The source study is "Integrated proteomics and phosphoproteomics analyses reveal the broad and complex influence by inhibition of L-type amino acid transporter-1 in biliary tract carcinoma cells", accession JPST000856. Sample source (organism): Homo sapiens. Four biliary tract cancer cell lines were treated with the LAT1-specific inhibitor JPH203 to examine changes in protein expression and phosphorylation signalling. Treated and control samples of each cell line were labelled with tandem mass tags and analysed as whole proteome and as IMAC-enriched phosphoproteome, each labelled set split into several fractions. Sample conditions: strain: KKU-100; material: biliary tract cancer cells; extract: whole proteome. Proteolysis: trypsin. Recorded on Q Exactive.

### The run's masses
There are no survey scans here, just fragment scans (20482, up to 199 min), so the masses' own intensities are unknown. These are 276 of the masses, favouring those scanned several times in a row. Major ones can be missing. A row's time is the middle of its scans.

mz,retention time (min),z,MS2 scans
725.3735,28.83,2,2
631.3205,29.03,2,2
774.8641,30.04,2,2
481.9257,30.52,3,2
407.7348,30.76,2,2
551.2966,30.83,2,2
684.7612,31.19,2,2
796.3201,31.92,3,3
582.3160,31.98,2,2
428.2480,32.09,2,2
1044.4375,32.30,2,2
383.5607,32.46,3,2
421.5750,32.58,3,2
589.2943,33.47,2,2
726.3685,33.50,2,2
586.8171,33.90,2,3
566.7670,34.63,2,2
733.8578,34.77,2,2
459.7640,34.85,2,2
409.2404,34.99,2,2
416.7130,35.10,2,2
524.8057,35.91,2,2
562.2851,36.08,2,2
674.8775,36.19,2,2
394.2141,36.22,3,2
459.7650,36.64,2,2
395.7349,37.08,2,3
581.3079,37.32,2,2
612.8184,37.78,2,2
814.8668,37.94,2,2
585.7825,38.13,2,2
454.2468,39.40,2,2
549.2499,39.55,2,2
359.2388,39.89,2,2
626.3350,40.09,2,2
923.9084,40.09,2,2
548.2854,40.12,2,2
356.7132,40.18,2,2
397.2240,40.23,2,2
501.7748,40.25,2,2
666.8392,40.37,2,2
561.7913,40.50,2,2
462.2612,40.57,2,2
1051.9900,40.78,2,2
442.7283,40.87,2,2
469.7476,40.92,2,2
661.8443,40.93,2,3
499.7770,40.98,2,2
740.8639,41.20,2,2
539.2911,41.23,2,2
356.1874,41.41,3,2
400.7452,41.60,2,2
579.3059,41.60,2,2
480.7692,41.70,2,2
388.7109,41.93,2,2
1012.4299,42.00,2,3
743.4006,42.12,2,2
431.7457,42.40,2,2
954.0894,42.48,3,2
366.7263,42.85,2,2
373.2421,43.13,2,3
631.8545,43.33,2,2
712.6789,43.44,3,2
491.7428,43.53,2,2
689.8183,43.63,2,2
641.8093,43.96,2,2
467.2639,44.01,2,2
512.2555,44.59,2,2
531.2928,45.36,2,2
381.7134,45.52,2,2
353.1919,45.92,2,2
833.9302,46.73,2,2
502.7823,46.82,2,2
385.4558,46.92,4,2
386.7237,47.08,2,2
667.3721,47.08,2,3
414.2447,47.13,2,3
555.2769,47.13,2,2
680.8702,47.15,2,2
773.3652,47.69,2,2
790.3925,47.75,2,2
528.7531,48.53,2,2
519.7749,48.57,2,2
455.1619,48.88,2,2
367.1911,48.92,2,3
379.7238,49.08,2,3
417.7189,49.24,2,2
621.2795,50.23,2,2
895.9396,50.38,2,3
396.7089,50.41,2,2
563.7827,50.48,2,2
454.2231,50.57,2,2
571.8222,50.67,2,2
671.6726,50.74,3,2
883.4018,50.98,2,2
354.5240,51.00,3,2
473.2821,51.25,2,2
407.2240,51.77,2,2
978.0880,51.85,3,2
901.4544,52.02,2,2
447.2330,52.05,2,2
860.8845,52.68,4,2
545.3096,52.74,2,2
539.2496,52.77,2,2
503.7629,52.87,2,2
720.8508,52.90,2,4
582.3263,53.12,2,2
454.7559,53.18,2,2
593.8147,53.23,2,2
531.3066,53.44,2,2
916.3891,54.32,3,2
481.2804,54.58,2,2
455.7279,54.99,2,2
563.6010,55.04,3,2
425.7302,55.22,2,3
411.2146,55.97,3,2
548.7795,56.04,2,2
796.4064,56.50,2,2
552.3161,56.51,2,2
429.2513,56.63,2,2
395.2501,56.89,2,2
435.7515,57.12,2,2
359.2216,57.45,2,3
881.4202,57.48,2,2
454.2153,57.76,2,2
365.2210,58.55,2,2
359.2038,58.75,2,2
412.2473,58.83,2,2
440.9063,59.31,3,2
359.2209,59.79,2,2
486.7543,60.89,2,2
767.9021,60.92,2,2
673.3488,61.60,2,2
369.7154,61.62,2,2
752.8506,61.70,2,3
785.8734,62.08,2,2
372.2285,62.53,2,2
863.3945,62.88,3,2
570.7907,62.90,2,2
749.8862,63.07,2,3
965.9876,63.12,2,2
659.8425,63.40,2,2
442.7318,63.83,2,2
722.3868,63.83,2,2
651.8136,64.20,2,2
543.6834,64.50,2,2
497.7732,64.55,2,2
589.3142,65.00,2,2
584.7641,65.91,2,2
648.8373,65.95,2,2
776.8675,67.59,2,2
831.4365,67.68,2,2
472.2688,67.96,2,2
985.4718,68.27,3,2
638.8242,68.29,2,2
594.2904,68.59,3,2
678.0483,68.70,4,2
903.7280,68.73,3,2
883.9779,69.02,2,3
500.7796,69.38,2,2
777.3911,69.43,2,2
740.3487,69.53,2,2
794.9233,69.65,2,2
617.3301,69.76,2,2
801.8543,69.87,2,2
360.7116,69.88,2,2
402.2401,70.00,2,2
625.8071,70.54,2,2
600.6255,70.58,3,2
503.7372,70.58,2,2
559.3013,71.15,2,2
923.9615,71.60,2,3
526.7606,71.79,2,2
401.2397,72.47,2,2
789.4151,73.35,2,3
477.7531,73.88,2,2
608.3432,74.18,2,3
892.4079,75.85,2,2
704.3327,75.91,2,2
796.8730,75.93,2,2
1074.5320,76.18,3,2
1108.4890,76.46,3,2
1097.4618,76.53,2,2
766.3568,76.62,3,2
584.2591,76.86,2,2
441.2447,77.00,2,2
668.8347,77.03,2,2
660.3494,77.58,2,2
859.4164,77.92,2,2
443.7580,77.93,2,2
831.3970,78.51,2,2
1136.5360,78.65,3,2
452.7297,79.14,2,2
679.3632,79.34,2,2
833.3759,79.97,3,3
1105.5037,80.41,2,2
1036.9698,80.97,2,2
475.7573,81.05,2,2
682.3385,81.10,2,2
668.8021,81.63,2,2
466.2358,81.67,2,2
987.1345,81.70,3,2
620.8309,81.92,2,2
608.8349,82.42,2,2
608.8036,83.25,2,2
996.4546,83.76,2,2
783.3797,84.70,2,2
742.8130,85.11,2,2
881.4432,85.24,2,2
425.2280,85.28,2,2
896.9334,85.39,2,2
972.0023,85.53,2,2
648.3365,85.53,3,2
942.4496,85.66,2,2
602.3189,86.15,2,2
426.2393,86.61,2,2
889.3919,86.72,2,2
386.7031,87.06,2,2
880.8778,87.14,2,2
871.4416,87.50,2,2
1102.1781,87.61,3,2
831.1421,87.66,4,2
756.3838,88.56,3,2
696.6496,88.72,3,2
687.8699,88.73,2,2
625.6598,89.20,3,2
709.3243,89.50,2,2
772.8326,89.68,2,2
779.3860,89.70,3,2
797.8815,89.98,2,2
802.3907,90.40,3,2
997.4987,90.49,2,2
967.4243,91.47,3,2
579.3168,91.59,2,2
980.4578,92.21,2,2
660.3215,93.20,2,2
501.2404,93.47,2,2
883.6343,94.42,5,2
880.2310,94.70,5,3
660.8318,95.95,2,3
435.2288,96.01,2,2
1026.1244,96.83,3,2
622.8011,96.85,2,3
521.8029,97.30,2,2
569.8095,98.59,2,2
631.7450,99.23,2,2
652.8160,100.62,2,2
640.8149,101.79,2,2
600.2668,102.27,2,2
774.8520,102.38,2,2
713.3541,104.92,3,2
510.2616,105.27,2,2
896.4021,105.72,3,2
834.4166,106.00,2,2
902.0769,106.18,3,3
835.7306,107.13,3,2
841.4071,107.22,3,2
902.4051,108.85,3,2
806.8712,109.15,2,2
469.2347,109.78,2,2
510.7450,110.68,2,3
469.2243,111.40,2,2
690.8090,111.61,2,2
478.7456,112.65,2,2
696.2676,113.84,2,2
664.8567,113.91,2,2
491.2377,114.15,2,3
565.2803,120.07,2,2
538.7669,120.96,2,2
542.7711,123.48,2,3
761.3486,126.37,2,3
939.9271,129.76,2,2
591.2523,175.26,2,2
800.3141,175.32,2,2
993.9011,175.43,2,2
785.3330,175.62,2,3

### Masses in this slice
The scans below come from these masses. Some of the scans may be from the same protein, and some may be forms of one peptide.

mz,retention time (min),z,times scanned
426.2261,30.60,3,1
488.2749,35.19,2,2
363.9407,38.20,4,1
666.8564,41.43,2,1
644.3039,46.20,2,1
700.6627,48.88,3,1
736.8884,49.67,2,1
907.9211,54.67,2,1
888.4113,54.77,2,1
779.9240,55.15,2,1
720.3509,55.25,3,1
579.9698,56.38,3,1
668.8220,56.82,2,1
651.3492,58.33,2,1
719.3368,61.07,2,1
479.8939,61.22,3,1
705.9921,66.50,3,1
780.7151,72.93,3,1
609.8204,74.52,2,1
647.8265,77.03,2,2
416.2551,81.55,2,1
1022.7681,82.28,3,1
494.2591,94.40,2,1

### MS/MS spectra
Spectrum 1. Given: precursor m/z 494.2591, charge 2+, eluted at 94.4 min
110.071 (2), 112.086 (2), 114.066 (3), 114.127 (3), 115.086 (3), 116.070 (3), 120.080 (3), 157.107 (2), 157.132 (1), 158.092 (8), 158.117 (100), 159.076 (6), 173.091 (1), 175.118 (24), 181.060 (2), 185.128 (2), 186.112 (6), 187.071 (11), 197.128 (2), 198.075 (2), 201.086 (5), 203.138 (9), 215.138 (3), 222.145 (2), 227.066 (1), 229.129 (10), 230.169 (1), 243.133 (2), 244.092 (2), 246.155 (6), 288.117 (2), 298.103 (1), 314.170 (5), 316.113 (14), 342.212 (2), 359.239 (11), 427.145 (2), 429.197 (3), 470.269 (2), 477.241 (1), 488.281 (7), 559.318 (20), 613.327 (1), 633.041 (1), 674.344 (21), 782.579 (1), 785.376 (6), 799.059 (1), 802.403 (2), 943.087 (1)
Peak identities: no assignments
Shortlist: none found

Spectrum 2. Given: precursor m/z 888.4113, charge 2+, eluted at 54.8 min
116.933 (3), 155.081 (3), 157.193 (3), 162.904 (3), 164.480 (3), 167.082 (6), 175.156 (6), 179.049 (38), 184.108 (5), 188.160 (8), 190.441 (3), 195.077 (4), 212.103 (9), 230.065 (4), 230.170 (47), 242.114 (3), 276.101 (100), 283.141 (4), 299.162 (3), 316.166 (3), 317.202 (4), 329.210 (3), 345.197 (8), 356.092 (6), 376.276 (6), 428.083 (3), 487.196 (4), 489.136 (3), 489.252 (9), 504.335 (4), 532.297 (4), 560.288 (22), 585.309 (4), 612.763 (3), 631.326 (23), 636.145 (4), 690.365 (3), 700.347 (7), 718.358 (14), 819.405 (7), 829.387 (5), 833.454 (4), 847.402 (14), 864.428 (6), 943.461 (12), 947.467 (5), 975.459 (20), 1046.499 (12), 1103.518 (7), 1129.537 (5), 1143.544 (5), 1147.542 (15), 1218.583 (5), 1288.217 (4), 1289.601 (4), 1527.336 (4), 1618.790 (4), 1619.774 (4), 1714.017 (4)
Peak identities:
| m/z | ion |
|---|---|
| 179.05 | y1 +C(cam) |
| 276.10 | y2 +P |
| 487.20 | y4 +PN |
| 345.20 | b1 +(tmt)-D |
| 489.25 | b3 +SG |
| 560.29 | b4 +A |
| 631.33 | b5 +A |
| 718.36 | b6 +S |
| 847.40 | b7 +E |
| 975.46 | b8 +Q |
| 1046.50 | b9 +A |
| 1147.54 | b10 +T |
| 1218.58 | b11 +A |
| 700.35 | b6-18 |
| 829.39 | b7-18 |
| 1129.54 | b10-18 |
| 317.20 | a1 |
| 532.30 | a4 |
| 690.37 | a6 |
| 819.41 | a7 |
| 947.47 | a8 |
| 184.11 | internal-PN-28 |
| 212.10 | internal-PN |
| 283.14 | internal-APN |
| 230.17 | tag ion |
Shortlist: {"(tmt)-DSGAASEQATAAPNPC(cam)": "very high"}
Source protein: Lipase maturation factor 2 (LMF2, Q9BU23)

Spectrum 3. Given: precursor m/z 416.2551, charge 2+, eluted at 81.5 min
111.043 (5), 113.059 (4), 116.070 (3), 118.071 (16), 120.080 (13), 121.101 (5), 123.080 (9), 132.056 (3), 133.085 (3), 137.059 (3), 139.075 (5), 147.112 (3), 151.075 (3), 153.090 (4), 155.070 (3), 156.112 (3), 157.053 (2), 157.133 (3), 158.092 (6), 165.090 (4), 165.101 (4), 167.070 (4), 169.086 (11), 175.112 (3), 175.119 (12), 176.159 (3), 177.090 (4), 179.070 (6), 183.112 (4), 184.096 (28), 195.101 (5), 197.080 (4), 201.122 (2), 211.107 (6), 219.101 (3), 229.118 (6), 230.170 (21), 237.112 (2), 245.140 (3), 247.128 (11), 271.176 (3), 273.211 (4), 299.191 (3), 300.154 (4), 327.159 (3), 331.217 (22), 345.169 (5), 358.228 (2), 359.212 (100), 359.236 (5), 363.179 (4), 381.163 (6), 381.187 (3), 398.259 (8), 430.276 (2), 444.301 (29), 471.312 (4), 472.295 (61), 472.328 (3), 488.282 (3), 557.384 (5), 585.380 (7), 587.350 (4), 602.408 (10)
Peak identities: no assignments
Shortlist: no confident match

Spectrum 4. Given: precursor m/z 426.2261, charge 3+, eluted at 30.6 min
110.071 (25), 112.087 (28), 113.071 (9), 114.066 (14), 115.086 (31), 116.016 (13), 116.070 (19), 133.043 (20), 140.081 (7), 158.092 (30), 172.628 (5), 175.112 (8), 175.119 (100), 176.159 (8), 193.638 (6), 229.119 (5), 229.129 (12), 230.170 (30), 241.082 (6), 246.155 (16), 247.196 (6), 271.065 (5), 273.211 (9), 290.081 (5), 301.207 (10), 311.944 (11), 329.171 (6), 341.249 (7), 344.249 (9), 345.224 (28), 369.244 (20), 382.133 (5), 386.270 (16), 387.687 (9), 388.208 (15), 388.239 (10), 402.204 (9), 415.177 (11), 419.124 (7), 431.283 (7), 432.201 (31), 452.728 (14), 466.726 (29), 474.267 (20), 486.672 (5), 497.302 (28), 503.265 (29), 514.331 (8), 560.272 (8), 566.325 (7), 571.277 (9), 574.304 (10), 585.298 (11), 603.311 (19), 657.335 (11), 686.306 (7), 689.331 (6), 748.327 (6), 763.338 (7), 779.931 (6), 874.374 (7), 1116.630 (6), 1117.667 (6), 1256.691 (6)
Peak identities:
| m/z | ion |
|---|---|
| 175.12 | y1 +R |
| 246.16 | y2 +A |
| 345.22 | y3 +V |
| 474.27 | y4 +E |
| 603.31 | y5 +E |
| 763.34 | y6 +C(cam) |
| 386.27 | b1 +(tmt)-R |
| 193.64 | b1^2 |
| 514.33 | b2 +Q |
| 402.20 | b4^2 +C(cam)E |
| 466.73 | b5^2 +E |
| 158.09 | y1-17 |
| 229.13 | y2-17 |
| 585.30 | y5-18 |
| 874.37 | y7-17 |
| 497.30 | b2-17 |
| 657.34 | b3-17 |
| 329.17 | b3-17^2 |
| 229.12 | internal-EV |
| 290.08 | internal-C(cam)E |
| 419.12 | internal-C(cam)EE |
| 112.09 | immonium R-17 |
| 133.04 | immonium C(cam) |
| 230.17 | tag ion |
Shortlist: {"(tmt)-RQC(cam)EEVAR": "very high"}
Source protein: Galactokinase (GALK1, P51570)
Probable second peptide in the scan: (tmt)-ASDADRPC(cam)R, 3+, precursor 426.21. Ions: b2 388.24, y3 432.20, b3 503.27, b4 574.30, b5 689.33

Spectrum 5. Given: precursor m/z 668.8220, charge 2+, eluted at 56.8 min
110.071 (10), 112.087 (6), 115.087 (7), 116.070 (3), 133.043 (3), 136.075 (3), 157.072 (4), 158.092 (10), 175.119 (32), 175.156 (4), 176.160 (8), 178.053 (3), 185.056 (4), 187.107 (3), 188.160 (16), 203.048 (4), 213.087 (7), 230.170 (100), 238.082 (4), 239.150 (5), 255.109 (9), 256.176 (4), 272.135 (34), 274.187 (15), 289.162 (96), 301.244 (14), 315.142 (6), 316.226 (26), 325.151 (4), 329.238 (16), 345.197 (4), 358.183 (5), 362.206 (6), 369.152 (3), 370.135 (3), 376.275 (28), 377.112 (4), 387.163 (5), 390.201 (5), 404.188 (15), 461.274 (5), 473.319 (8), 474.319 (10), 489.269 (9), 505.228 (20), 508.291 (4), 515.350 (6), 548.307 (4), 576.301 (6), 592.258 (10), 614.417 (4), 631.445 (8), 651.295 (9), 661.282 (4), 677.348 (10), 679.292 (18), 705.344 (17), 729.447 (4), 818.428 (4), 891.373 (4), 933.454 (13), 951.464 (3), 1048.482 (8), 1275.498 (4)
Peak identities:
| m/z | ion |
|---|---|
| 175.12 | y1 +R |
| 289.16 | y2 +N |
| 404.19 | y3 +N(deam) |
| 329.24 | b1 +(tmt)-V |
| 489.27 | b2 +C(cam) |
| 576.30 | b3 +S |
| 705.34 | b4 +E |
| 818.43 | b5 +L |
| 933.45 | b6 +D |
| 1048.48 | b7 +N(deam) |
| 158.09 | y1-17 |
| 272.14 | y2-17 |
| 387.16 | y3-17 |
| 301.24 | a1 |
| 461.27 | a2 |
| 548.31 | a3 |
| 677.35 | a4 |
| 377.11 | internal-C(cam)SE |
| 112.09 | immonium R-17 |
| 133.04 | immonium C(cam) |
| 230.17 | tag ion |
Shortlist: {"(tmt)-VC(cam)SELDN(deam)NR": "very high"}
Source protein: Epidermal growth factor receptor substrate 15 (EPS15, P42566)

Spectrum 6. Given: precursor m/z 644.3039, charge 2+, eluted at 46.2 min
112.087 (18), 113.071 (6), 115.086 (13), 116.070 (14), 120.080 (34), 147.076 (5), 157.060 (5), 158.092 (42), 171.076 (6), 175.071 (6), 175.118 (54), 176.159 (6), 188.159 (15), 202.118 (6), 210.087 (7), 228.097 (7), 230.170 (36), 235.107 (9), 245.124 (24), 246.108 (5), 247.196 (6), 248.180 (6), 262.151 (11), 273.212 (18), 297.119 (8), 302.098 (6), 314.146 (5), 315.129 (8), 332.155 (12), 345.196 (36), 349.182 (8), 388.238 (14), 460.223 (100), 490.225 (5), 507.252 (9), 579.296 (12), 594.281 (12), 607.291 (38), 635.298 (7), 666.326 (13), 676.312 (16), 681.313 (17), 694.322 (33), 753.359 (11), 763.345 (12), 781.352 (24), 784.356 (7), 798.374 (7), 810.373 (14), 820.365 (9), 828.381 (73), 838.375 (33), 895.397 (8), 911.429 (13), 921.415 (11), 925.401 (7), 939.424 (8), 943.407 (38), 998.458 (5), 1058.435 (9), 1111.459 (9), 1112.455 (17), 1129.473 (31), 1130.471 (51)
Peak identities:
| m/z | ion |
|---|---|
| 175.12 | y1 +R |
| 262.15 | y2 +S |
| 349.18 | y3 +S |
| 507.25 | y5 +GT |
| 594.28 | y6 +S |
| 681.31 | y7 +S |
| 828.38 | y8 +F |
| 943.41 | y9 +D |
| 345.20 | b1 +(tmt)-D |
| 460.22 | b2 +D |
| 607.29 | b3 +F |
| 694.32 | b4 +S |
| 781.35 | b5 +S |
| 838.38 | b6 +G |
| 939.42 | b7 +T |
| 158.09 | y1-17 |
| 245.12 | y2-17 |
| 332.16 | y3-17 |
| 490.23 | y5-17 |
| 810.37 | y8-18 |
| 925.40 | y9-18 |
| 676.31 | b4-18 |
| 763.35 | b5-18 |
| 820.37 | b6-18 |
| 921.42 | b7-18 |
| 579.30 | a3 |
| 666.33 | a4 |
| 753.36 | a5 |
| 911.43 | a7 |
| 635.30 | prec-18^2 |
| 147.08 | internal-SS-28 |
| 157.06 | internal-SS-18 |
| 175.07 | internal-SS |
| 228.10 | internal-SGT-18 |
| 235.11 | internal-FS |
| 246.11 | internal-SGT |
| 112.09 | immonium R-17 |
| 120.08 | immonium F |
| 230.17 | tag ion |
Shortlist: {"(tmt)-DDFSSGTSSR": "very high"}
Source protein: Glycerol-3-phosphate dehydrogenase, mitochondrial (GPD2, P43304)

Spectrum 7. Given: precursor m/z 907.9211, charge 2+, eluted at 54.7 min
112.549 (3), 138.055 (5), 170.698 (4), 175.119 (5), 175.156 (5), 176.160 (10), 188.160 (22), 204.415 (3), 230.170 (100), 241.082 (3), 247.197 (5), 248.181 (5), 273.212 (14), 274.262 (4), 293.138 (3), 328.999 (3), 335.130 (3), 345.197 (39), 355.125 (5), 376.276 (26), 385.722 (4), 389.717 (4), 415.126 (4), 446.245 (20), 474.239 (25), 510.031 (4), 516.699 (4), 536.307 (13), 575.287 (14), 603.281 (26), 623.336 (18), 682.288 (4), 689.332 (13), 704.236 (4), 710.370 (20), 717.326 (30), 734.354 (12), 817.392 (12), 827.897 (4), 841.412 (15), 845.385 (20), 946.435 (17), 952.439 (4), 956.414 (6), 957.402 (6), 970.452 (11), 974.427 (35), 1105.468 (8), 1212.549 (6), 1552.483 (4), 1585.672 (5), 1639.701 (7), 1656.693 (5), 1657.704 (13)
Peak identities:
| m/z | ion |
|---|---|
| 376.28 | y1 +K(tmt) |
| 536.31 | y2 +C(cam) |
| 623.34 | y3 +S |
| 710.37 | y4 +S |
| 841.41 | y5 +M |
| 970.45 | y6 +E |
| 1212.55 | y8 +NQ |
| 345.20 | b1 +(tmt)-D |
| 474.24 | b2 +E |
| 603.28 | b3 +E |
| 717.33 | b4 +N |
| 845.39 | b5 +Q |
| 974.43 | b6 +E |
| 1105.47 | b7 +M |
| 952.44 | y6-18 |
| 956.41 | b6-18 |
| 957.40 | b6-17 |
| 446.25 | a2 |
| 575.29 | a3 |
| 689.33 | a4 |
| 817.39 | a5 |
| 946.44 | a6 |
| 230.17 | tag ion |
Shortlist: {"(tmt)-DEENQEMSSC(cam)K(tmt)": "very high"}
Source protein: Nibrin (NBN, O60934)

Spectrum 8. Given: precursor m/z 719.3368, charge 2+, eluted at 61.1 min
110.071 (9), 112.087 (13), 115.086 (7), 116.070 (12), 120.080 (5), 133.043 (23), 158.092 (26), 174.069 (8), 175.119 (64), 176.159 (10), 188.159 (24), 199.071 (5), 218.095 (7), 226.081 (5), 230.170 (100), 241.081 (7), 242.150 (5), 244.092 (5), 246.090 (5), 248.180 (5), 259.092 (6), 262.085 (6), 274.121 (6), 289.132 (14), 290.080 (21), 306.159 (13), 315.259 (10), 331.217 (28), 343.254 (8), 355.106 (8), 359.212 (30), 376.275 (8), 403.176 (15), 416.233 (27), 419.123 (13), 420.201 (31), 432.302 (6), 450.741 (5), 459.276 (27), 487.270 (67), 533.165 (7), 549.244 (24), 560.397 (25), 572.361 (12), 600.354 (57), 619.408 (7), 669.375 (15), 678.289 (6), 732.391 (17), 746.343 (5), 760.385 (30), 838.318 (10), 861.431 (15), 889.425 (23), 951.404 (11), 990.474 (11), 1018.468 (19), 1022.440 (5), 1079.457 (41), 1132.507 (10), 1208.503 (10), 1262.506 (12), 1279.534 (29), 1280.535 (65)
Peak identities:
| m/z | ion |
|---|---|
| 175.12 | y1 +R |
| 306.16 | y2 +M |
| 420.20 | y3 +N |
| 549.24 | y4 +E |
| 678.29 | y5 +E |
| 838.32 | y6 +C(cam) |
| 951.40 | y7 +L |
| 1022.44 | y8 +A |
| 1079.46 | y9 +G |
| 359.21 | b1 +(tmt)-E |
| 416.23 | b2 +G |
| 487.27 | b3 +A |
| 600.35 | b4 +L |
| 760.39 | b5 +C(cam) |
| 889.43 | b6 +E |
| 1018.47 | b7 +E |
| 1132.51 | b8 +N |
| 158.09 | y1-17 |
| 289.13 | y2-17 |
| 403.18 | y3-17 |
| 331.22 | a1 |
| 459.28 | a3 |
| 572.36 | a4 |
| 732.39 | a5 |
| 861.43 | a6 |
| 990.47 | a7 |
| 218.10 | internal-NM-28 |
| 226.08 | internal-EN-18 |
| 241.08 | internal-EE-18 |
| 242.15 | internal-GAL |
| 244.09 | internal-EN |
| 246.09 | internal-NM |
| 259.09 | internal-EE |
| 262.09 | internal-C(cam)E-28 |
| 274.12 | internal-LC(cam) |
| 290.08 | internal-C(cam)E |
| 419.12 | internal-C(cam)EE |
| 533.17 | internal-C(cam)EEN |
| 112.09 | immonium R-17 |
| 133.04 | immonium C(cam) |
| 230.17 | tag ion |
Shortlist: {"(tmt)-EGALC(cam)EENMR": "very high"}
Source protein: Elongation factor 2 (EEF2, P13639)

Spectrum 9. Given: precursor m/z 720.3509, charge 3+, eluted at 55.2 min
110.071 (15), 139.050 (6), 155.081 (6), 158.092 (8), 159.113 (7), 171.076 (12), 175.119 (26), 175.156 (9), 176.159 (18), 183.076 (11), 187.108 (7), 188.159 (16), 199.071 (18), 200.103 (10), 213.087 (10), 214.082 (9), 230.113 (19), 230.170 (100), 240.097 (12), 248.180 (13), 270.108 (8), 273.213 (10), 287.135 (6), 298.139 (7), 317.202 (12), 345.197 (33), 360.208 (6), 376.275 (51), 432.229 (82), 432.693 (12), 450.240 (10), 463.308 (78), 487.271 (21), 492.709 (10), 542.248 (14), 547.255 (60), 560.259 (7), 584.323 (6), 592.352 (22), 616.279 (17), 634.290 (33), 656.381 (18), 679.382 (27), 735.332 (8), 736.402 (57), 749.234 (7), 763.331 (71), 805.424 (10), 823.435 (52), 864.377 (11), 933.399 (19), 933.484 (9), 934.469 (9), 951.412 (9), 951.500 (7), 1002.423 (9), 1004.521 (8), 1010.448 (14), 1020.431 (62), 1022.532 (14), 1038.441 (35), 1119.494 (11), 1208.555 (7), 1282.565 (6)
Peak identities:
| m/z | ion |
|---|---|
| 376.28 | y1 +K(tmt) |
| 463.31 | y2 +S |
| 592.35 | y3 +E |
| 679.38 | y4 +S |
| 736.40 | y5 +G |
| 823.44 | y6 +S |
| 951.50 | y7 +Q |
| 1022.53 | y8 +A |
| 317.20 | b1 +(tmt)-S |
| 432.23 | b2 +N(deam) |
| 547.26 | b3 +D |
| 634.29 | b4 +S |
| 763.33 | b5 +E |
| 864.38 | b6 +T |
| 951.41 | b7 +S |
| 1038.44 | b8 +S |
| 1208.56 | b10 +VA |
| 805.42 | y6-18 |
| 933.48 | y7-18 |
| 934.47 | y7-17 |
| 1004.52 | y8-18 |
| 616.28 | b4-18 |
| 933.40 | b7-18 |
| 1020.43 | b8-18 |
| 1119.49 | b9-18 |
| 735.33 | a5 |
| 1010.45 | a8 |
| 159.11 | internal-SV-28 |
| 187.11 | internal-SV |
| 200.10 | internal-AQ |
| 287.14 | internal-AQS |
| 230.17 | tag ion |
Shortlist: {"(tmt)-SN(deam)DSETSSVAQSGSESK(tmt)": "very high"}
Source protein: RANBP2-like and GRIP domain-containing protein 1 (RGPD1, P0DJD0) (or a close relative)

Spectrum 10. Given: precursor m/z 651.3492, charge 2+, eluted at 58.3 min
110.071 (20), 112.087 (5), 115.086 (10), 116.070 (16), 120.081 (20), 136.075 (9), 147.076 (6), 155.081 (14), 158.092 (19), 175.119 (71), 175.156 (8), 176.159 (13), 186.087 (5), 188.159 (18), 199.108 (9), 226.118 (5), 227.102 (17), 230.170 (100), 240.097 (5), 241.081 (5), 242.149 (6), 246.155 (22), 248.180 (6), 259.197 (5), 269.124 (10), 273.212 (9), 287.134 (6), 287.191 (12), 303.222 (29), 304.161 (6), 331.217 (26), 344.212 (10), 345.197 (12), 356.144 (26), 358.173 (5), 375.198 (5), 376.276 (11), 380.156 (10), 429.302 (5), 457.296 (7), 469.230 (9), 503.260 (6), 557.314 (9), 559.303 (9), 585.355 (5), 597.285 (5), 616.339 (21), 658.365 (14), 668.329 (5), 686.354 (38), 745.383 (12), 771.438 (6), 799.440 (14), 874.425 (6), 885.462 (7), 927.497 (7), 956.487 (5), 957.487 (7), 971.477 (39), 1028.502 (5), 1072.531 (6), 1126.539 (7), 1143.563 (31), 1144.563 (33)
Peak identities:
| m/z | ion |
|---|---|
| 175.12 | y1 +R |
| 304.16 | y2 +E |
| 375.20 | y3 +A |
| 503.26 | y4 +Q |
| 616.34 | y5 +L |
| 745.38 | y6 +E |
| 874.43 | y7 +E |
| 971.48 | y8 +P |
| 331.22 | b1 +(tmt)-T |
| 557.31 | b3 +PE |
| 686.35 | b4 +E |
| 799.44 | b5 +L |
| 927.50 | b6 +Q |
| 158.09 | y1-17 |
| 287.13 | y2-17 |
| 358.17 | y3-17 |
| 303.22 | a1 |
| 356.14 | internal-PEE |
| 469.23 | internal-PEEL |
| 597.29 | internal-PEELQ |
| 112.09 | immonium R-17 |
| 230.17 | tag ion |
Shortlist: {"(tmt)-TPEELQAER": "very high"}
Source protein: Liver carboxylesterase 1 (CES1, P23141)

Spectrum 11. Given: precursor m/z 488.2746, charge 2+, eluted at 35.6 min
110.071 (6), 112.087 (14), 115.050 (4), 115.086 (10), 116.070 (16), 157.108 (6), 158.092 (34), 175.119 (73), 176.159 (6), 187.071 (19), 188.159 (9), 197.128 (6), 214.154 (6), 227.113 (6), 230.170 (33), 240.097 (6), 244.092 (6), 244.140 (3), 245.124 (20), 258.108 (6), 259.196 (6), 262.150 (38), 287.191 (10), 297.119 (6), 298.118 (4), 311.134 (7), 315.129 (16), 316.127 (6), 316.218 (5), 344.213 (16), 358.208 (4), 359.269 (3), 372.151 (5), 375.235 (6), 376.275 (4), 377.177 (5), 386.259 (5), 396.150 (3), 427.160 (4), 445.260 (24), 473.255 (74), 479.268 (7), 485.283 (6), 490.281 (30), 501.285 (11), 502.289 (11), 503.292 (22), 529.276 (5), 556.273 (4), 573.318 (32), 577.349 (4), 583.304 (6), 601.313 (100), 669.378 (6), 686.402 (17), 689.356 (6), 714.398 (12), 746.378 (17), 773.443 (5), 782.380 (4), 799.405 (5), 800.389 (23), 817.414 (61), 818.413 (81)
Peak identities:
| m/z | ion |
|---|---|
| 175.12 | y1 +R |
| 262.15 | y2 +S |
| 375.24 | y3 +I |
| 503.29 | y4 +Q |
| 689.36 | y6 +GE |
| 287.19 | b1 +(tmt)-G |
| 344.21 | b2 +G |
| 473.26 | b3 +E |
| 601.31 | b4 +Q |
| 714.40 | b5 +I |
| 157.11 | y1-18 |
| 158.09 | y1-17 |
| 244.14 | y2-18 |
| 245.12 | y2-17 |
| 358.21 | y3-17 |
| 485.28 | y4-18 |
| 583.30 | b4-18 |
| 259.20 | a1 |
| 316.22 | a2 |
| 445.26 | a3 |
| 573.32 | a4 |
| 686.40 | a5 |
| 479.27 | prec-18^2 |
| 187.07 | internal-GE |
| 240.10 | internal-EQ-18 |
| 258.11 | internal-EQ |
| 297.12 | internal-GEQ-18 |
| 315.13 | internal-GEQ |
| 112.09 | immonium R-17 |
| 230.17 | tag ion |
Shortlist: {"(tmt)-GGEQISR": "very high"}
Source protein: Far upstream element-binding protein 1 (FUBP1, Q96AE4) (or a close relative)

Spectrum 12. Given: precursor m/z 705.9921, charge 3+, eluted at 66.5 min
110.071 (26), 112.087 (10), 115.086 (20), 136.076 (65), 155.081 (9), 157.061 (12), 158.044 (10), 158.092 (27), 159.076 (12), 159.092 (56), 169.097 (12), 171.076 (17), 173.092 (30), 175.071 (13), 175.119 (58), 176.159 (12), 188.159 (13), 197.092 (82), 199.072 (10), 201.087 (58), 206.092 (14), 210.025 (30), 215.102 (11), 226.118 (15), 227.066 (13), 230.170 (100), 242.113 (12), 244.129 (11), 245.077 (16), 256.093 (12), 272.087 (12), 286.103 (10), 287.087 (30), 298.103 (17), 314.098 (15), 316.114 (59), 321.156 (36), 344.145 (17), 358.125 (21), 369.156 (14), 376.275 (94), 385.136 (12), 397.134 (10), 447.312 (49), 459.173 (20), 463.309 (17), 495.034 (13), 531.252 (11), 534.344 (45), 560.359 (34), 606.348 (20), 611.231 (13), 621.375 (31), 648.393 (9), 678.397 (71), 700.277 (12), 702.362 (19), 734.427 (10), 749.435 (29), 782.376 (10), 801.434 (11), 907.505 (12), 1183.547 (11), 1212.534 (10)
Peak identities:
| m/z | ion |
|---|---|
| 376.28 | y1 +K(tmt) |
| 447.31 | y2 +A |
| 534.34 | y3 +S |
| 621.38 | y4 +S |
| 678.40 | y5 +G |
| 749.44 | y6 +A |
| 907.51 | y8 +SA |
| 215.10 | b2 +(ac)-TA |
| 344.15 | b3 +E |
| 459.17 | b4 +D |
| 197.09 | b2-18 |
| 700.28 | b7-18 |
| 226.12 | internal-TAA-18 |
| 244.13 | internal-TAA |
| 298.10 | internal-AED-18 |
| 316.11 | internal-AED |
| 230.17 | tag ion |
Shortlist: {"(ac)-TAEDSTAAMSSDSAAGSSAK(tmt)": "very high"}
Source protein: RNA-binding protein 47 (RBM47, A0AV96)

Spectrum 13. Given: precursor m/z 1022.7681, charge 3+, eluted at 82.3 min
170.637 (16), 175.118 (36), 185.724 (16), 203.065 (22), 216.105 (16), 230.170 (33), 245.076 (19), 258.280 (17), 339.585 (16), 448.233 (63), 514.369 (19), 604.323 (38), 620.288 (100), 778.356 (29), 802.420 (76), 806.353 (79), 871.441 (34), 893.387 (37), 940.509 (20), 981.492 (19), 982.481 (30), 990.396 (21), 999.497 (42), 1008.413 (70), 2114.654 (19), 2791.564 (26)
Peak identities:
| m/z | ion |
|---|---|
| 175.12 | y1 +R |
| 448.23 | y3 +C(cam)L |
| 604.32 | y5 +GV |
| 802.42 | y7 +PT |
| 620.29 | b4 |
| 806.35 | b6 +GE |
| 893.39 | b7 +S |
| 1008.41 | b8 +D |
| 216.11 | y3-17^2 |
| 871.44 | y8-98 |
| 999.50 | y9-98 |
| 990.40 | b8-18 |
| 778.36 | a6 |
| 203.07 | internal-SD |
| 245.08 | internal-DE |
| 230.17 | tag ion |
Shortlist: {"(tmt)-MGSDGESDQASGTSSDEVQS(ph)PTGVC(cam)LR": "high"}
Source protein: Cyclin-dependent kinase 17 (CDK17, Q00537)

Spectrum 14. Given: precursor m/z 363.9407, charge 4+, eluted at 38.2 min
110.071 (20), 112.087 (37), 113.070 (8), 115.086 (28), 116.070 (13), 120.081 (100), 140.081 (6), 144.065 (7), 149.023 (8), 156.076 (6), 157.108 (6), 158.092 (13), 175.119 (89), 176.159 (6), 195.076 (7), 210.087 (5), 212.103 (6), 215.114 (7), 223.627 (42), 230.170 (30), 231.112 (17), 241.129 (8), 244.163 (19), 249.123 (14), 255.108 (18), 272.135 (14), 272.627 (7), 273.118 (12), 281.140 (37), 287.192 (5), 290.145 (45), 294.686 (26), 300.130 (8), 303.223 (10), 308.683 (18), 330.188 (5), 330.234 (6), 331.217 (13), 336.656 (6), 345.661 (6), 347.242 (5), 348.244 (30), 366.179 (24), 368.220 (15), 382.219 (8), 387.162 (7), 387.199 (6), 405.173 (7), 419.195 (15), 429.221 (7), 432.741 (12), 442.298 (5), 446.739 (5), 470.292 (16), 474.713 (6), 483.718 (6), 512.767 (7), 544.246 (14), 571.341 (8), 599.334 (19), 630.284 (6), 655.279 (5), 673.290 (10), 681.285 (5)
Peak identities:
| m/z | ion |
|---|---|
| 175.12 | y1 +R |
| 290.15 | y2 +D |
| 223.63 | y3^2 +R |
| 281.14 | y4^2 +D |
| 345.66 | y5^2 +E |
| 419.20 | y6^2 +F |
| 483.72 | y7^2 +E |
| 331.22 | b1 +(tmt)-T |
| 244.16 | b2^2 +R |
| 308.68 | b3^2 +E |
| 382.22 | b4^2 +F |
| 446.74 | b5^2 +E |
| 157.11 | y1-18 |
| 158.09 | y1-17 |
| 272.14 | y2-18 |
| 273.12 | y2-17 |
| 429.22 | y3-17 |
| 215.11 | y3-17^2 |
| 544.25 | y4-17 |
| 272.63 | y4-17^2 |
| 673.29 | y5-17 |
| 336.66 | y5-18^2 |
| 474.71 | y7-18^2 |
| 470.29 | b2-17 |
| 599.33 | b3-17 |
| 303.22 | a1 |
| 387.16 | internal-DRD |
| 112.09 | immonium R-17 |
| 120.08 | immonium F |
| 230.17 | tag ion |
Shortlist: {"(tmt)-TREFEDRDR": "very high"}
Source protein: Core-binding factor subunit beta (CBFB, Q13951)

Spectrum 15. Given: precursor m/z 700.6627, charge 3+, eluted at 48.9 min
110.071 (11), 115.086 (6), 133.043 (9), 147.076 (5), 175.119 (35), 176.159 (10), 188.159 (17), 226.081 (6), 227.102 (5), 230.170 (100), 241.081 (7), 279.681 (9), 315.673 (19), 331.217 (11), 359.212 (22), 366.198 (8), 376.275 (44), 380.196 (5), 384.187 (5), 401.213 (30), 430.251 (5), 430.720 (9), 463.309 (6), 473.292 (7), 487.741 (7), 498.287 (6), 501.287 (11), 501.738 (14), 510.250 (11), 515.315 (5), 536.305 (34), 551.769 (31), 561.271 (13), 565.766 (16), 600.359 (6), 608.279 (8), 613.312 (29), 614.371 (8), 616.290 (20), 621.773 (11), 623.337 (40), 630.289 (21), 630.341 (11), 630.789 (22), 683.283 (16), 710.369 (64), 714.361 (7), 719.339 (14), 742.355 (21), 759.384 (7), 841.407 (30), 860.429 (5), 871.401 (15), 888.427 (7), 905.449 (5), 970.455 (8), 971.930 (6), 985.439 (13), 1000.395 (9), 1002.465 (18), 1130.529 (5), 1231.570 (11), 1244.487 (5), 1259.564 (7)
Compared with scan 7, this peptide measures about 285.14 Da heavier. The peaks in common include that scan's y1, y2, y3, y4, y5 and y6. Moved by the same mass: that scan's b1 to 630.34 (b3 here), b2 to 759.38 (b4 here), b3 to 888.43 (b5 here), b4 to 1002.47 (b6 here), b5 to 1130.53 (b7 here).
Peak identities:
| m/z | ion |
|---|---|
| 376.28 | y1 +K(tmt) |
| 536.31 | y2 +C(cam) |
| 623.34 | y3 +S |
| 710.37 | y4 +S |
| 841.41 | y5 +M |
| 970.46 | y6 +E |
| 359.21 | b1 +(tmt)-E |
| 515.32 | b2 +R |
| 630.34 | b3 +D |
| 315.67 | b3^2 |
| 759.38 | b4 +E |
| 380.20 | b4^2 |
| 888.43 | b5 +E |
| 1002.47 | b6 +N |
| 501.74 | b6^2 |
| 1130.53 | b7 +Q |
| 565.77 | b7^2 |
| 1259.56 | b8 +E |
| 630.29 | b8^2 |
| 498.29 | b2-17 |
| 613.31 | b3-17 |
| 742.36 | b4-17 |
| 985.44 | b6-17 |
| 621.77 | b8-17^2 |
| 331.22 | a1 |
| 860.43 | a5 |
| 1231.57 | a8 |
| 133.04 | immonium C(cam) |
| 230.17 | tag ion |
| 630.79 | b8^2 isotope |
Shortlist: {"(tmt)-ERDEENQEMSSC(cam)K(tmt)": "very high"}
Source protein: Nibrin (NBN, O60934)

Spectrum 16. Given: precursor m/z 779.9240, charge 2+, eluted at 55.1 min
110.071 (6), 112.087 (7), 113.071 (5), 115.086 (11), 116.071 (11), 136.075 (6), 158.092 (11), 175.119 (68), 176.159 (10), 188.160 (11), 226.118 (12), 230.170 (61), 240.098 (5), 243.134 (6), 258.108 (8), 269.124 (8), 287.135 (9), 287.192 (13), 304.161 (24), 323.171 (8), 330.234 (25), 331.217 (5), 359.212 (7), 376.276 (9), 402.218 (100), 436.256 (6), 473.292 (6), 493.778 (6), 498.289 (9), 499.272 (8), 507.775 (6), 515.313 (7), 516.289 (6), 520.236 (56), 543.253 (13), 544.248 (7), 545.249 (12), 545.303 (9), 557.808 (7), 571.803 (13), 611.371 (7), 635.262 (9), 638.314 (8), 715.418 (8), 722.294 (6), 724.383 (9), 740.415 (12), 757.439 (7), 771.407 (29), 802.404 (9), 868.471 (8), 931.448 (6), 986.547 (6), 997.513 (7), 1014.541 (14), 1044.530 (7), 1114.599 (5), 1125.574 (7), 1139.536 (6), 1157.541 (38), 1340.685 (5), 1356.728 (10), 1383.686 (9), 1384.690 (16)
Peak identities:
| m/z | ion |
|---|---|
| 175.12 | y1 +R |
| 304.16 | y2 +E |
| 545.30 | y4 +QL |
| 802.40 | y6 +QE |
| 931.45 | y7 +E |
| 1044.53 | y8 +L |
| 359.21 | b1 +(tmt)-E |
| 515.31 | b2 +R |
| 757.44 | b4 +LE |
| 1014.54 | b6 +QE |
| 507.78 | b6^2 |
| 571.80 | b7^2 +Q |
| 158.09 | y1-17 |
| 287.14 | y2-17 |
| 498.29 | b2-17 |
| 611.37 | b3-17 |
| 740.42 | b4-17 |
| 868.47 | b5-17 |
| 997.51 | b6-17 |
| 1125.57 | b7-17 |
| 331.22 | a1 |
| 986.55 | a6 |
| 771.41 | prec-17^2 |
| 112.09 | immonium R-17 |
| 230.17 | tag ion |
Shortlist: {"(tmt)-ERLEQEQLER": "very high"}
Source protein: Protein enabled homolog (ENAH, Q8N8S7)

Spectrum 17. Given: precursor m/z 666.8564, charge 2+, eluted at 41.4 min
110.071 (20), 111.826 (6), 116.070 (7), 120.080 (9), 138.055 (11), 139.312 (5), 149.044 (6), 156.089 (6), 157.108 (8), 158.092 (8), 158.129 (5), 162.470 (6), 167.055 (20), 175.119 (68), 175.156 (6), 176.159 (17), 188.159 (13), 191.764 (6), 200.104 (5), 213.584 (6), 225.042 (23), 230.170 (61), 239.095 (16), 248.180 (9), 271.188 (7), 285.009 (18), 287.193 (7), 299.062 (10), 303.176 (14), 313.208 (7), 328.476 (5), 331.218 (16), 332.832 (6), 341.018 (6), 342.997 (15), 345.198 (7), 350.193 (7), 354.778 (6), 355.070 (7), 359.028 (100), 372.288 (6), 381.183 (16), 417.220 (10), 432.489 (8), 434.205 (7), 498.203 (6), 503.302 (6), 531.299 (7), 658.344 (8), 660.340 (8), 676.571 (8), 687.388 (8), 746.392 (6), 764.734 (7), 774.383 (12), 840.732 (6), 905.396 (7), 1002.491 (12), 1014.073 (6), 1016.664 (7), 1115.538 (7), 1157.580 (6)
Peak identities:
| m/z | ion |
|---|---|
| 175.12 | y1 +R |
| 331.22 | b1 +(tmt)-T |
| 531.30 | b3 +AE |
| 660.34 | b4 +E |
| 774.38 | b5 +N |
| 1002.49 | b7 +LD |
| 157.11 | y1-18 |
| 158.09 | y1-17 |
| 313.21 | y2-18 |
| 503.30 | a3 |
| 746.39 | a5 |
| 658.34 | prec-17^2 |
| 230.17 | tag ion |
Shortlist: {"(tmt)-TAEENLDRR": "very high"}
Source protein: Glycerol-3-phosphate dehydrogenase, mitochondrial (GPD2, P43304)

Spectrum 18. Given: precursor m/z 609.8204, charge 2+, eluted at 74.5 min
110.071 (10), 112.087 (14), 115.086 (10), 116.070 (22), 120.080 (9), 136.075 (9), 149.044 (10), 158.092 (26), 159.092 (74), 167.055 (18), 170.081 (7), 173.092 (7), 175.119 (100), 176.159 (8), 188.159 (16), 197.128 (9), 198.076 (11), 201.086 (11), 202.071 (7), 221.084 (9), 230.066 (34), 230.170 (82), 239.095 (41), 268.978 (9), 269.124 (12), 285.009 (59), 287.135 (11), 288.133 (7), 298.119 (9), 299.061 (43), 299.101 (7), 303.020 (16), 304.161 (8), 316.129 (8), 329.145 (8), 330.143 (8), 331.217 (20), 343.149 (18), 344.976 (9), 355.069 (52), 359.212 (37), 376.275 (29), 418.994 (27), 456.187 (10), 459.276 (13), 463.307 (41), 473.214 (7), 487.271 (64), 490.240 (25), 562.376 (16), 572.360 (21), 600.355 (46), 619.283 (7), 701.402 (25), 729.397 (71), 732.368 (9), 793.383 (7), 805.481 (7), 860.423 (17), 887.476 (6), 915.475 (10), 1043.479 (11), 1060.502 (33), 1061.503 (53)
Peak identities:
| m/z | ion |
|---|---|
| 175.12 | y1 +R |
| 304.16 | y2 +E |
| 490.24 | y3 +W |
| 619.28 | y4 +E |
| 732.37 | y5 +L |
| 860.42 | y6 +Q |
| 359.21 | b1 +(tmt)-E |
| 487.27 | b2 +Q |
| 600.36 | b3 +L |
| 729.40 | b4 +E |
| 915.48 | b5 +W |
| 158.09 | y1-17 |
| 287.14 | y2-17 |
| 473.21 | y3-17 |
| 331.22 | a1 |
| 459.28 | a2 |
| 572.36 | a3 |
| 701.40 | a4 |
| 887.48 | a5 |
| 112.09 | immonium R-17 |
| 159.09 | immonium W |
| 230.17 | tag ion |
Shortlist: {"(tmt)-EQLEWER": "very high"}
Source protein: Protein enabled homolog (ENAH, Q8N8S7)

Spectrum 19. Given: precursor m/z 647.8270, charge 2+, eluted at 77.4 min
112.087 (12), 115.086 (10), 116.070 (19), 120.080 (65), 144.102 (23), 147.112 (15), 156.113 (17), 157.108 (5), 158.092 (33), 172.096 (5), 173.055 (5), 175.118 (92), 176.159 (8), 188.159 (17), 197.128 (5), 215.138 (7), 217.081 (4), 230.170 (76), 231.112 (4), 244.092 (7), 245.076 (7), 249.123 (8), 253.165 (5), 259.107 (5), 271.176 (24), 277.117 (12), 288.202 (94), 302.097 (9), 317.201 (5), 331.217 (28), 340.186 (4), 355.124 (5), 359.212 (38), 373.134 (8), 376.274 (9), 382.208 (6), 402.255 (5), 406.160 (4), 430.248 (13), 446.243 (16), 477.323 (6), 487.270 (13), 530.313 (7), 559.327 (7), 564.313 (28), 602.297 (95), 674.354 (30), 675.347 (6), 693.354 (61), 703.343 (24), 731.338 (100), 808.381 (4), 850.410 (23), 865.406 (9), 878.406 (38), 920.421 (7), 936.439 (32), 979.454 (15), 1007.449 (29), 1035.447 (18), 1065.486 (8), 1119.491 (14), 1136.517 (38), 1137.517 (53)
Peak identities:
| m/z | ion |
|---|---|
| 175.12 | y1 +R |
| 288.20 | y2 +L |
| 564.31 | y4 +FE |
| 693.35 | y5 +E |
| 808.38 | y6 +D |
| 865.41 | y7 +G |
| 936.44 | y8 +A |
| 359.21 | b1 +(tmt)-E |
| 430.25 | b2 +A |
| 487.27 | b3 +G |
| 602.30 | b4 +D |
| 731.34 | b5 +E |
| 878.41 | b6 +F |
| 1007.45 | b7 +E |
| 157.11 | y1-18 |
| 158.09 | y1-17 |
| 271.18 | y2-17 |
| 675.35 | y5-18 |
| 331.22 | a1 |
| 402.26 | a2 |
| 703.34 | a5 |
| 850.41 | a6 |
| 979.45 | a7 |
| 173.06 | internal-GD |
| 217.08 | internal-DE-28 |
| 244.09 | internal-AGD |
| 245.08 | internal-DE |
| 249.12 | internal-EF-28 |
| 259.11 | internal-EF-18 |
| 277.12 | internal-EF |
| 302.10 | internal-GDE |
| 373.13 | internal-AGDE |
| 406.16 | internal-EFE |
| 112.09 | immonium R-17 |
| 120.08 | immonium F |
| 230.17 | tag ion |
Shortlist: {"(tmt)-EAGDEFELR": "very high"}
Source protein: Bcl-2-like protein 1 (BCL2L1, Q07817)

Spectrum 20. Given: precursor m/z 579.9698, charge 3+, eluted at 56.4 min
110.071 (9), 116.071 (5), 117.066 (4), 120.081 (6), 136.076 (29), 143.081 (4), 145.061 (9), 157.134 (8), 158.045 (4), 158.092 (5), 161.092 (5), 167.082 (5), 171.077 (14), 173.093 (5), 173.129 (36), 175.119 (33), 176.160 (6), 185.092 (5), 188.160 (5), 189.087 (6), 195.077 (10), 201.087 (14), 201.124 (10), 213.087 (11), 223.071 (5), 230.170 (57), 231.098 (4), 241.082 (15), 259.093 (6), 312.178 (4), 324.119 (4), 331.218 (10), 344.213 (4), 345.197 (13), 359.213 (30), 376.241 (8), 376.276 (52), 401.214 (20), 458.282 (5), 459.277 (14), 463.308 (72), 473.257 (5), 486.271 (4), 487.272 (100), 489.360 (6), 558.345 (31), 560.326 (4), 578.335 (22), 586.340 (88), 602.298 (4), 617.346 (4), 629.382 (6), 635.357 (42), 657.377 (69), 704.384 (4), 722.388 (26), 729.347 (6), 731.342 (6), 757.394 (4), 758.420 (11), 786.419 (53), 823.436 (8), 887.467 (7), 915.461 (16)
Peak identities:
| m/z | ion |
|---|---|
| 376.28 | y1 +K(tmt) |
| 463.31 | y2 +S |
| 578.34 | y3 +D |
| 635.36 | y4 +G |
| 722.39 | y5 +S |
| 823.44 | y6 +T |
| 359.21 | b1 +(tmt)-E |
| 487.27 | b2 +Q |
| 586.34 | b3 +V |
| 657.38 | b4 +A |
| 786.42 | b5 +E |
| 915.46 | b6 +E |
| 560.33 | y3-18 |
| 617.35 | y4-18 |
| 704.38 | y5-18 |
| 331.22 | a1 |
| 459.28 | a2 |
| 558.35 | a3 |
| 629.38 | a4 |
| 758.42 | a5 |
| 887.47 | a6 |
| 117.07 | internal-SG-28 |
| 145.06 | internal-SG |
| 161.09 | internal-TS-28 |
| 171.08 | internal-TS-18 |
| 173.09 | internal-AE-28 |
| 189.09 | internal-TS |
| 201.09 | internal-AE |
| 213.09 | internal-ET-18 |
| 231.10 | internal-ET |
| 241.08 | internal-EE-18 |
| 259.09 | internal-EE |
| 230.17 | tag ion |
Shortlist: {"(tmt)-EQVAEETSGDSK(tmt)": "very high"}
Source protein: Replication factor C subunit 1 (RFC1, P35251)

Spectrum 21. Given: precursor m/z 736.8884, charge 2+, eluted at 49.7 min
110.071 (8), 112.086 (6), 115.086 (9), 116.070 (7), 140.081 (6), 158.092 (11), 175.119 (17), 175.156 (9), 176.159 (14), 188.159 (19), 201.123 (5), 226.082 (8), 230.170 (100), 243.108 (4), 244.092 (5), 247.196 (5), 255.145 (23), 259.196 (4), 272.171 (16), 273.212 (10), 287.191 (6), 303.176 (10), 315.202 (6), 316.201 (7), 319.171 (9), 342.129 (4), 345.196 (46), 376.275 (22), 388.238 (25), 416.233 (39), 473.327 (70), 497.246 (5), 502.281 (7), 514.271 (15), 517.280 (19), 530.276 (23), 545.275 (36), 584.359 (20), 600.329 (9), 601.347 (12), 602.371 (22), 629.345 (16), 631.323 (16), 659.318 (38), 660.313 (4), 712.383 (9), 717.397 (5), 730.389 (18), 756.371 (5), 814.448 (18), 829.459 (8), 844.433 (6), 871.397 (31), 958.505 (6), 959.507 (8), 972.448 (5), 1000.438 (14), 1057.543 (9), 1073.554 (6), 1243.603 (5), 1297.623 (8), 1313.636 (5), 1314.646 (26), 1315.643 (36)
Peak identities:
| m/z | ion |
|---|---|
| 376.28 | y1 +K(tmt) |
| 473.33 | y2 +P |
| 602.37 | y3 +E |
| 717.40 | y4 +D |
| 814.45 | y5 +P |
| 1057.54 | y7 +EN |
| 345.20 | b1 +(tmt)-D |
| 416.23 | b2 +A |
| 545.28 | b3 +E |
| 659.32 | b4 +N |
| 756.37 | b5 +P |
| 871.40 | b6 +D |
| 1000.44 | b7 +E |
| 584.36 | y3-18 |
| 388.24 | a2 |
| 517.28 | a3 |
| 631.32 | a4 |
| 972.45 | a7 |
| 226.08 | internal-EN-18 |
| 244.09 | internal-EN |
| 342.13 | internal-PDE |
| 230.17 | tag ion |
Shortlist: {"(tmt)-DAENPDEPK(tmt)": "very high"}
Source protein: Rab3 GTPase-activating protein non-catalytic subunit (RAB3GAP2, Q9H2M9)

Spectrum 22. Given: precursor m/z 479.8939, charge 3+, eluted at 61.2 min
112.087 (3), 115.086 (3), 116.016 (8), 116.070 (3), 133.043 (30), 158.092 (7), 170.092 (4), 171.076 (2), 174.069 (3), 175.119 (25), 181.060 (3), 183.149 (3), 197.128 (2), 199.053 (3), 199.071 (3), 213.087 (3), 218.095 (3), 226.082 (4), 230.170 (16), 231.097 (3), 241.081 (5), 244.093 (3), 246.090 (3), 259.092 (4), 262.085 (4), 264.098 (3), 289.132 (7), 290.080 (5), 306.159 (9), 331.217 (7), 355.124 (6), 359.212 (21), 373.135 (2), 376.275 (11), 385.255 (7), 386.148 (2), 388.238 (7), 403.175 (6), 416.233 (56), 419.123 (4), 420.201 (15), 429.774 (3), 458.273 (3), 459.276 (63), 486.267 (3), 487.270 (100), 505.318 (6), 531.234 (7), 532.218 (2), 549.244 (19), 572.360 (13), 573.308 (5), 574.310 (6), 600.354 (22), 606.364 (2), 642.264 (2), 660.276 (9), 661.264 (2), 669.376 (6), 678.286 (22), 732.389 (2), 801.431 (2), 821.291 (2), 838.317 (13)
Same neutral mass as scan 8, at another charge and at about the same time. Shared peaks include that scan's b3, b4, y1, y2, y3, y4, y5 and y6.
Peak identities:
| m/z | ion |
|---|---|
| 175.12 | y1 +R |
| 306.16 | y2 +M |
| 420.20 | y3 +N |
| 549.24 | y4 +E |
| 678.29 | y5 +E |
| 838.32 | y6 +C(cam) |
| 359.21 | b1 +(tmt)-E |
| 416.23 | b2 +G |
| 487.27 | b3 +A |
| 600.35 | b4 +L |
| 158.09 | y1-17 |
| 289.13 | y2-17 |
| 403.18 | y3-17 |
| 531.23 | y4-18 |
| 532.22 | y4-17 |
| 660.28 | y5-18 |
| 661.26 | y5-17 |
| 821.29 | y6-17 |
| 331.22 | a1 |
| 388.24 | a2 |
| 459.28 | a3 |
| 572.36 | a4 |
| 218.10 | internal-NM-28 |
| 226.08 | internal-EN-18 |
| 231.10 | internal-EE-28 |
| 241.08 | internal-EE-18 |
| 244.09 | internal-EN |
| 246.09 | internal-NM |
| 259.09 | internal-EE |
| 262.09 | internal-C(cam)E-28 |
| 290.08 | internal-C(cam)E |
| 355.12 | internal-EEN-18 |
| 373.14 | internal-EEN |
| 419.12 | internal-C(cam)EE |
| 112.09 | immonium R-17 |
| 133.04 | immonium C(cam) |
| 230.17 | tag ion |
Shortlist: {"(tmt)-EGALC(cam)EENMR": "very high"}
Source protein: Elongation factor 2 (EEF2, P13639)

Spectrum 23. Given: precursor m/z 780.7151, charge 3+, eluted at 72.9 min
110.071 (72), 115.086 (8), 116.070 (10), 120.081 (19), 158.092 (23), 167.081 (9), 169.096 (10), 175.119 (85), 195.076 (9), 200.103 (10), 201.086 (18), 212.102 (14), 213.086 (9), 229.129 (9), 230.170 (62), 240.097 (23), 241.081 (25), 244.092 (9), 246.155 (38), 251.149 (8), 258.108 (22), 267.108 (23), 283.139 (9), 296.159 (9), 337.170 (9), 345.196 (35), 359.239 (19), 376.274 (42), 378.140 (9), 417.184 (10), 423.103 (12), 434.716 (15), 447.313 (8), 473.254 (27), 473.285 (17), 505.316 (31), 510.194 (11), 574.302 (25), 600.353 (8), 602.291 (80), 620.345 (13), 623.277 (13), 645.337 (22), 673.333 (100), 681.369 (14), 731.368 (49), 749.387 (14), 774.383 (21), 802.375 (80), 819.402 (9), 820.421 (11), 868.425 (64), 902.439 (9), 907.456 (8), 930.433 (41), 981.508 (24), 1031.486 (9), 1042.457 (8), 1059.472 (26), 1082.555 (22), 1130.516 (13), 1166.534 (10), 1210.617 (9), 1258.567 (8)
Peak identities:
| m/z | ion |
|---|---|
| 175.12 | y1 +R |
| 246.16 | y2 +A |
| 359.24 | y3 +I |
| 473.29 | y4 +N |
| 731.37 | y6 +EE |
| 868.43 | y7 +H |
| 434.72 | y7^2 |
| 981.51 | y8 +I |
| 1082.56 | y9 +T |
| 1210.62 | y10 +Q |
| 345.20 | b1 +(tmt)-D |
| 473.25 | b2 +Q |
| 602.29 | b3 +E |
| 673.33 | b4 +A |
| 802.38 | b5 +E |
| 930.43 | b6 +Q |
| 1059.47 | b7 +E |
| 1130.52 | b8 +A |
| 1258.57 | b9 +Q |
| 158.09 | y1-17 |
| 229.13 | y2-17 |
| 1042.46 | b7-17 |
| 574.30 | a3 |
| 645.34 | a4 |
| 774.38 | a5 |
| 902.44 | a6 |
| 1031.49 | a7 |
| 200.10 | internal-AQ |
| 201.09 | internal-EA |
| 240.10 | internal-QE-18 |
| 244.09 | internal-EN |
| 251.15 | internal-IH |
| 258.11 | internal-QE |
| 267.11 | internal-HE |
| 510.19 | internal-HEEN |
| 110.07 | immonium H |
| 230.17 | tag ion |
Shortlist: {"(tmt)-DQEAEQEAQTIHEENIAR": "very high"}
Source protein: RNA polymerase II-associated protein 1 (RPAP1, Q9BWH6)

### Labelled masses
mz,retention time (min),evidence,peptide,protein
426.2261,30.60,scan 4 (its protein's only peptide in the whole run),(tmt)-RQC(cam)EEVAR,GALK1 (rests on one peptide)
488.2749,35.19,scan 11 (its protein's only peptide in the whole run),(tmt)-GGEQISR,FUBP1 (or a close relative) (rests on one peptide)
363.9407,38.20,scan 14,(tmt)-TREFEDRDR,CBFB
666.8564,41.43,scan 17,(tmt)-TAEENLDRR,GPD2
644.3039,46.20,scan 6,(tmt)-DDFSSGTSSR,GPD2
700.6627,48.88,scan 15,(tmt)-ERDEENQEMSSC(cam)K(tmt),NBN
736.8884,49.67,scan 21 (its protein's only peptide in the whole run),(tmt)-DAENPDEPK(tmt),RAB3GAP2 (rests on one peptide)
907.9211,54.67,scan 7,(tmt)-DEENQEMSSC(cam)K(tmt),NBN
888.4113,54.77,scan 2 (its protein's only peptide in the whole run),(tmt)-DSGAASEQATAAPNPC(cam),LMF2 (rests on one peptide)
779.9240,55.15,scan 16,(tmt)-ERLEQEQLER,ENAH
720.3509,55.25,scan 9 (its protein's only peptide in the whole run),(tmt)-SN(deam)DSETSSVAQSGSESK(tmt),RGPD1 (or a close relative) (rests on one peptide)
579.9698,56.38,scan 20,(tmt)-EQVAEETSGDSK(tmt),RFC1
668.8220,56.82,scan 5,(tmt)-VC(cam)SELDN(deam)NR,EPS15
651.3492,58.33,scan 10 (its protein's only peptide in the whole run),(tmt)-TPEELQAER,CES1 (rests on one peptide)
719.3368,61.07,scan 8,(tmt)-EGALC(cam)EENMR,EEF2
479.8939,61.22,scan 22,(tmt)-EGALC(cam)EENMR,EEF2
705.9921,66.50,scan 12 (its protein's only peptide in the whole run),(ac)-TAEDSTAAMSSDSAAGSSAK(tmt),RBM47 (rests on one peptide)
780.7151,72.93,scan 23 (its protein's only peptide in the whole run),(tmt)-DQEAEQEAQTIHEENIAR,RPAP1 (rests on one peptide)
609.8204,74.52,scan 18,(tmt)-EQLEWER,ENAH
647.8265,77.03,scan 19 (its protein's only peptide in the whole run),(tmt)-EAGDEFELR,BCL2L1 (rests on one peptide)
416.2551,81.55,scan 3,unknown,-
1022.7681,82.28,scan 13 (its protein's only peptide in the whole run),(tmt)-MGSDGESDQASGTSSDEVQS(ph)PTGVC(cam)LR,CDK17 (rests on one peptide)
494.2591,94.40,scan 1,unknown,-

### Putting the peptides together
- Scans 6 and 17: 2 peptides of Glycerol-3-phosphate dehydrogenase, mitochondrial (GPD2, P43304). These scans cover residues 101-110 and 707-715 of its 727 residues.
- Scans 7 and 15: 2 peptides of Nibrin (NBN, O60934). These scans cover residues 467-479 of its 754 residues.
- Scans 16 and 18: 2 peptides of Protein enabled homolog (ENAH, Q8N8S7). These scans cover residues 184-193 and 254-260 of its 591 residues.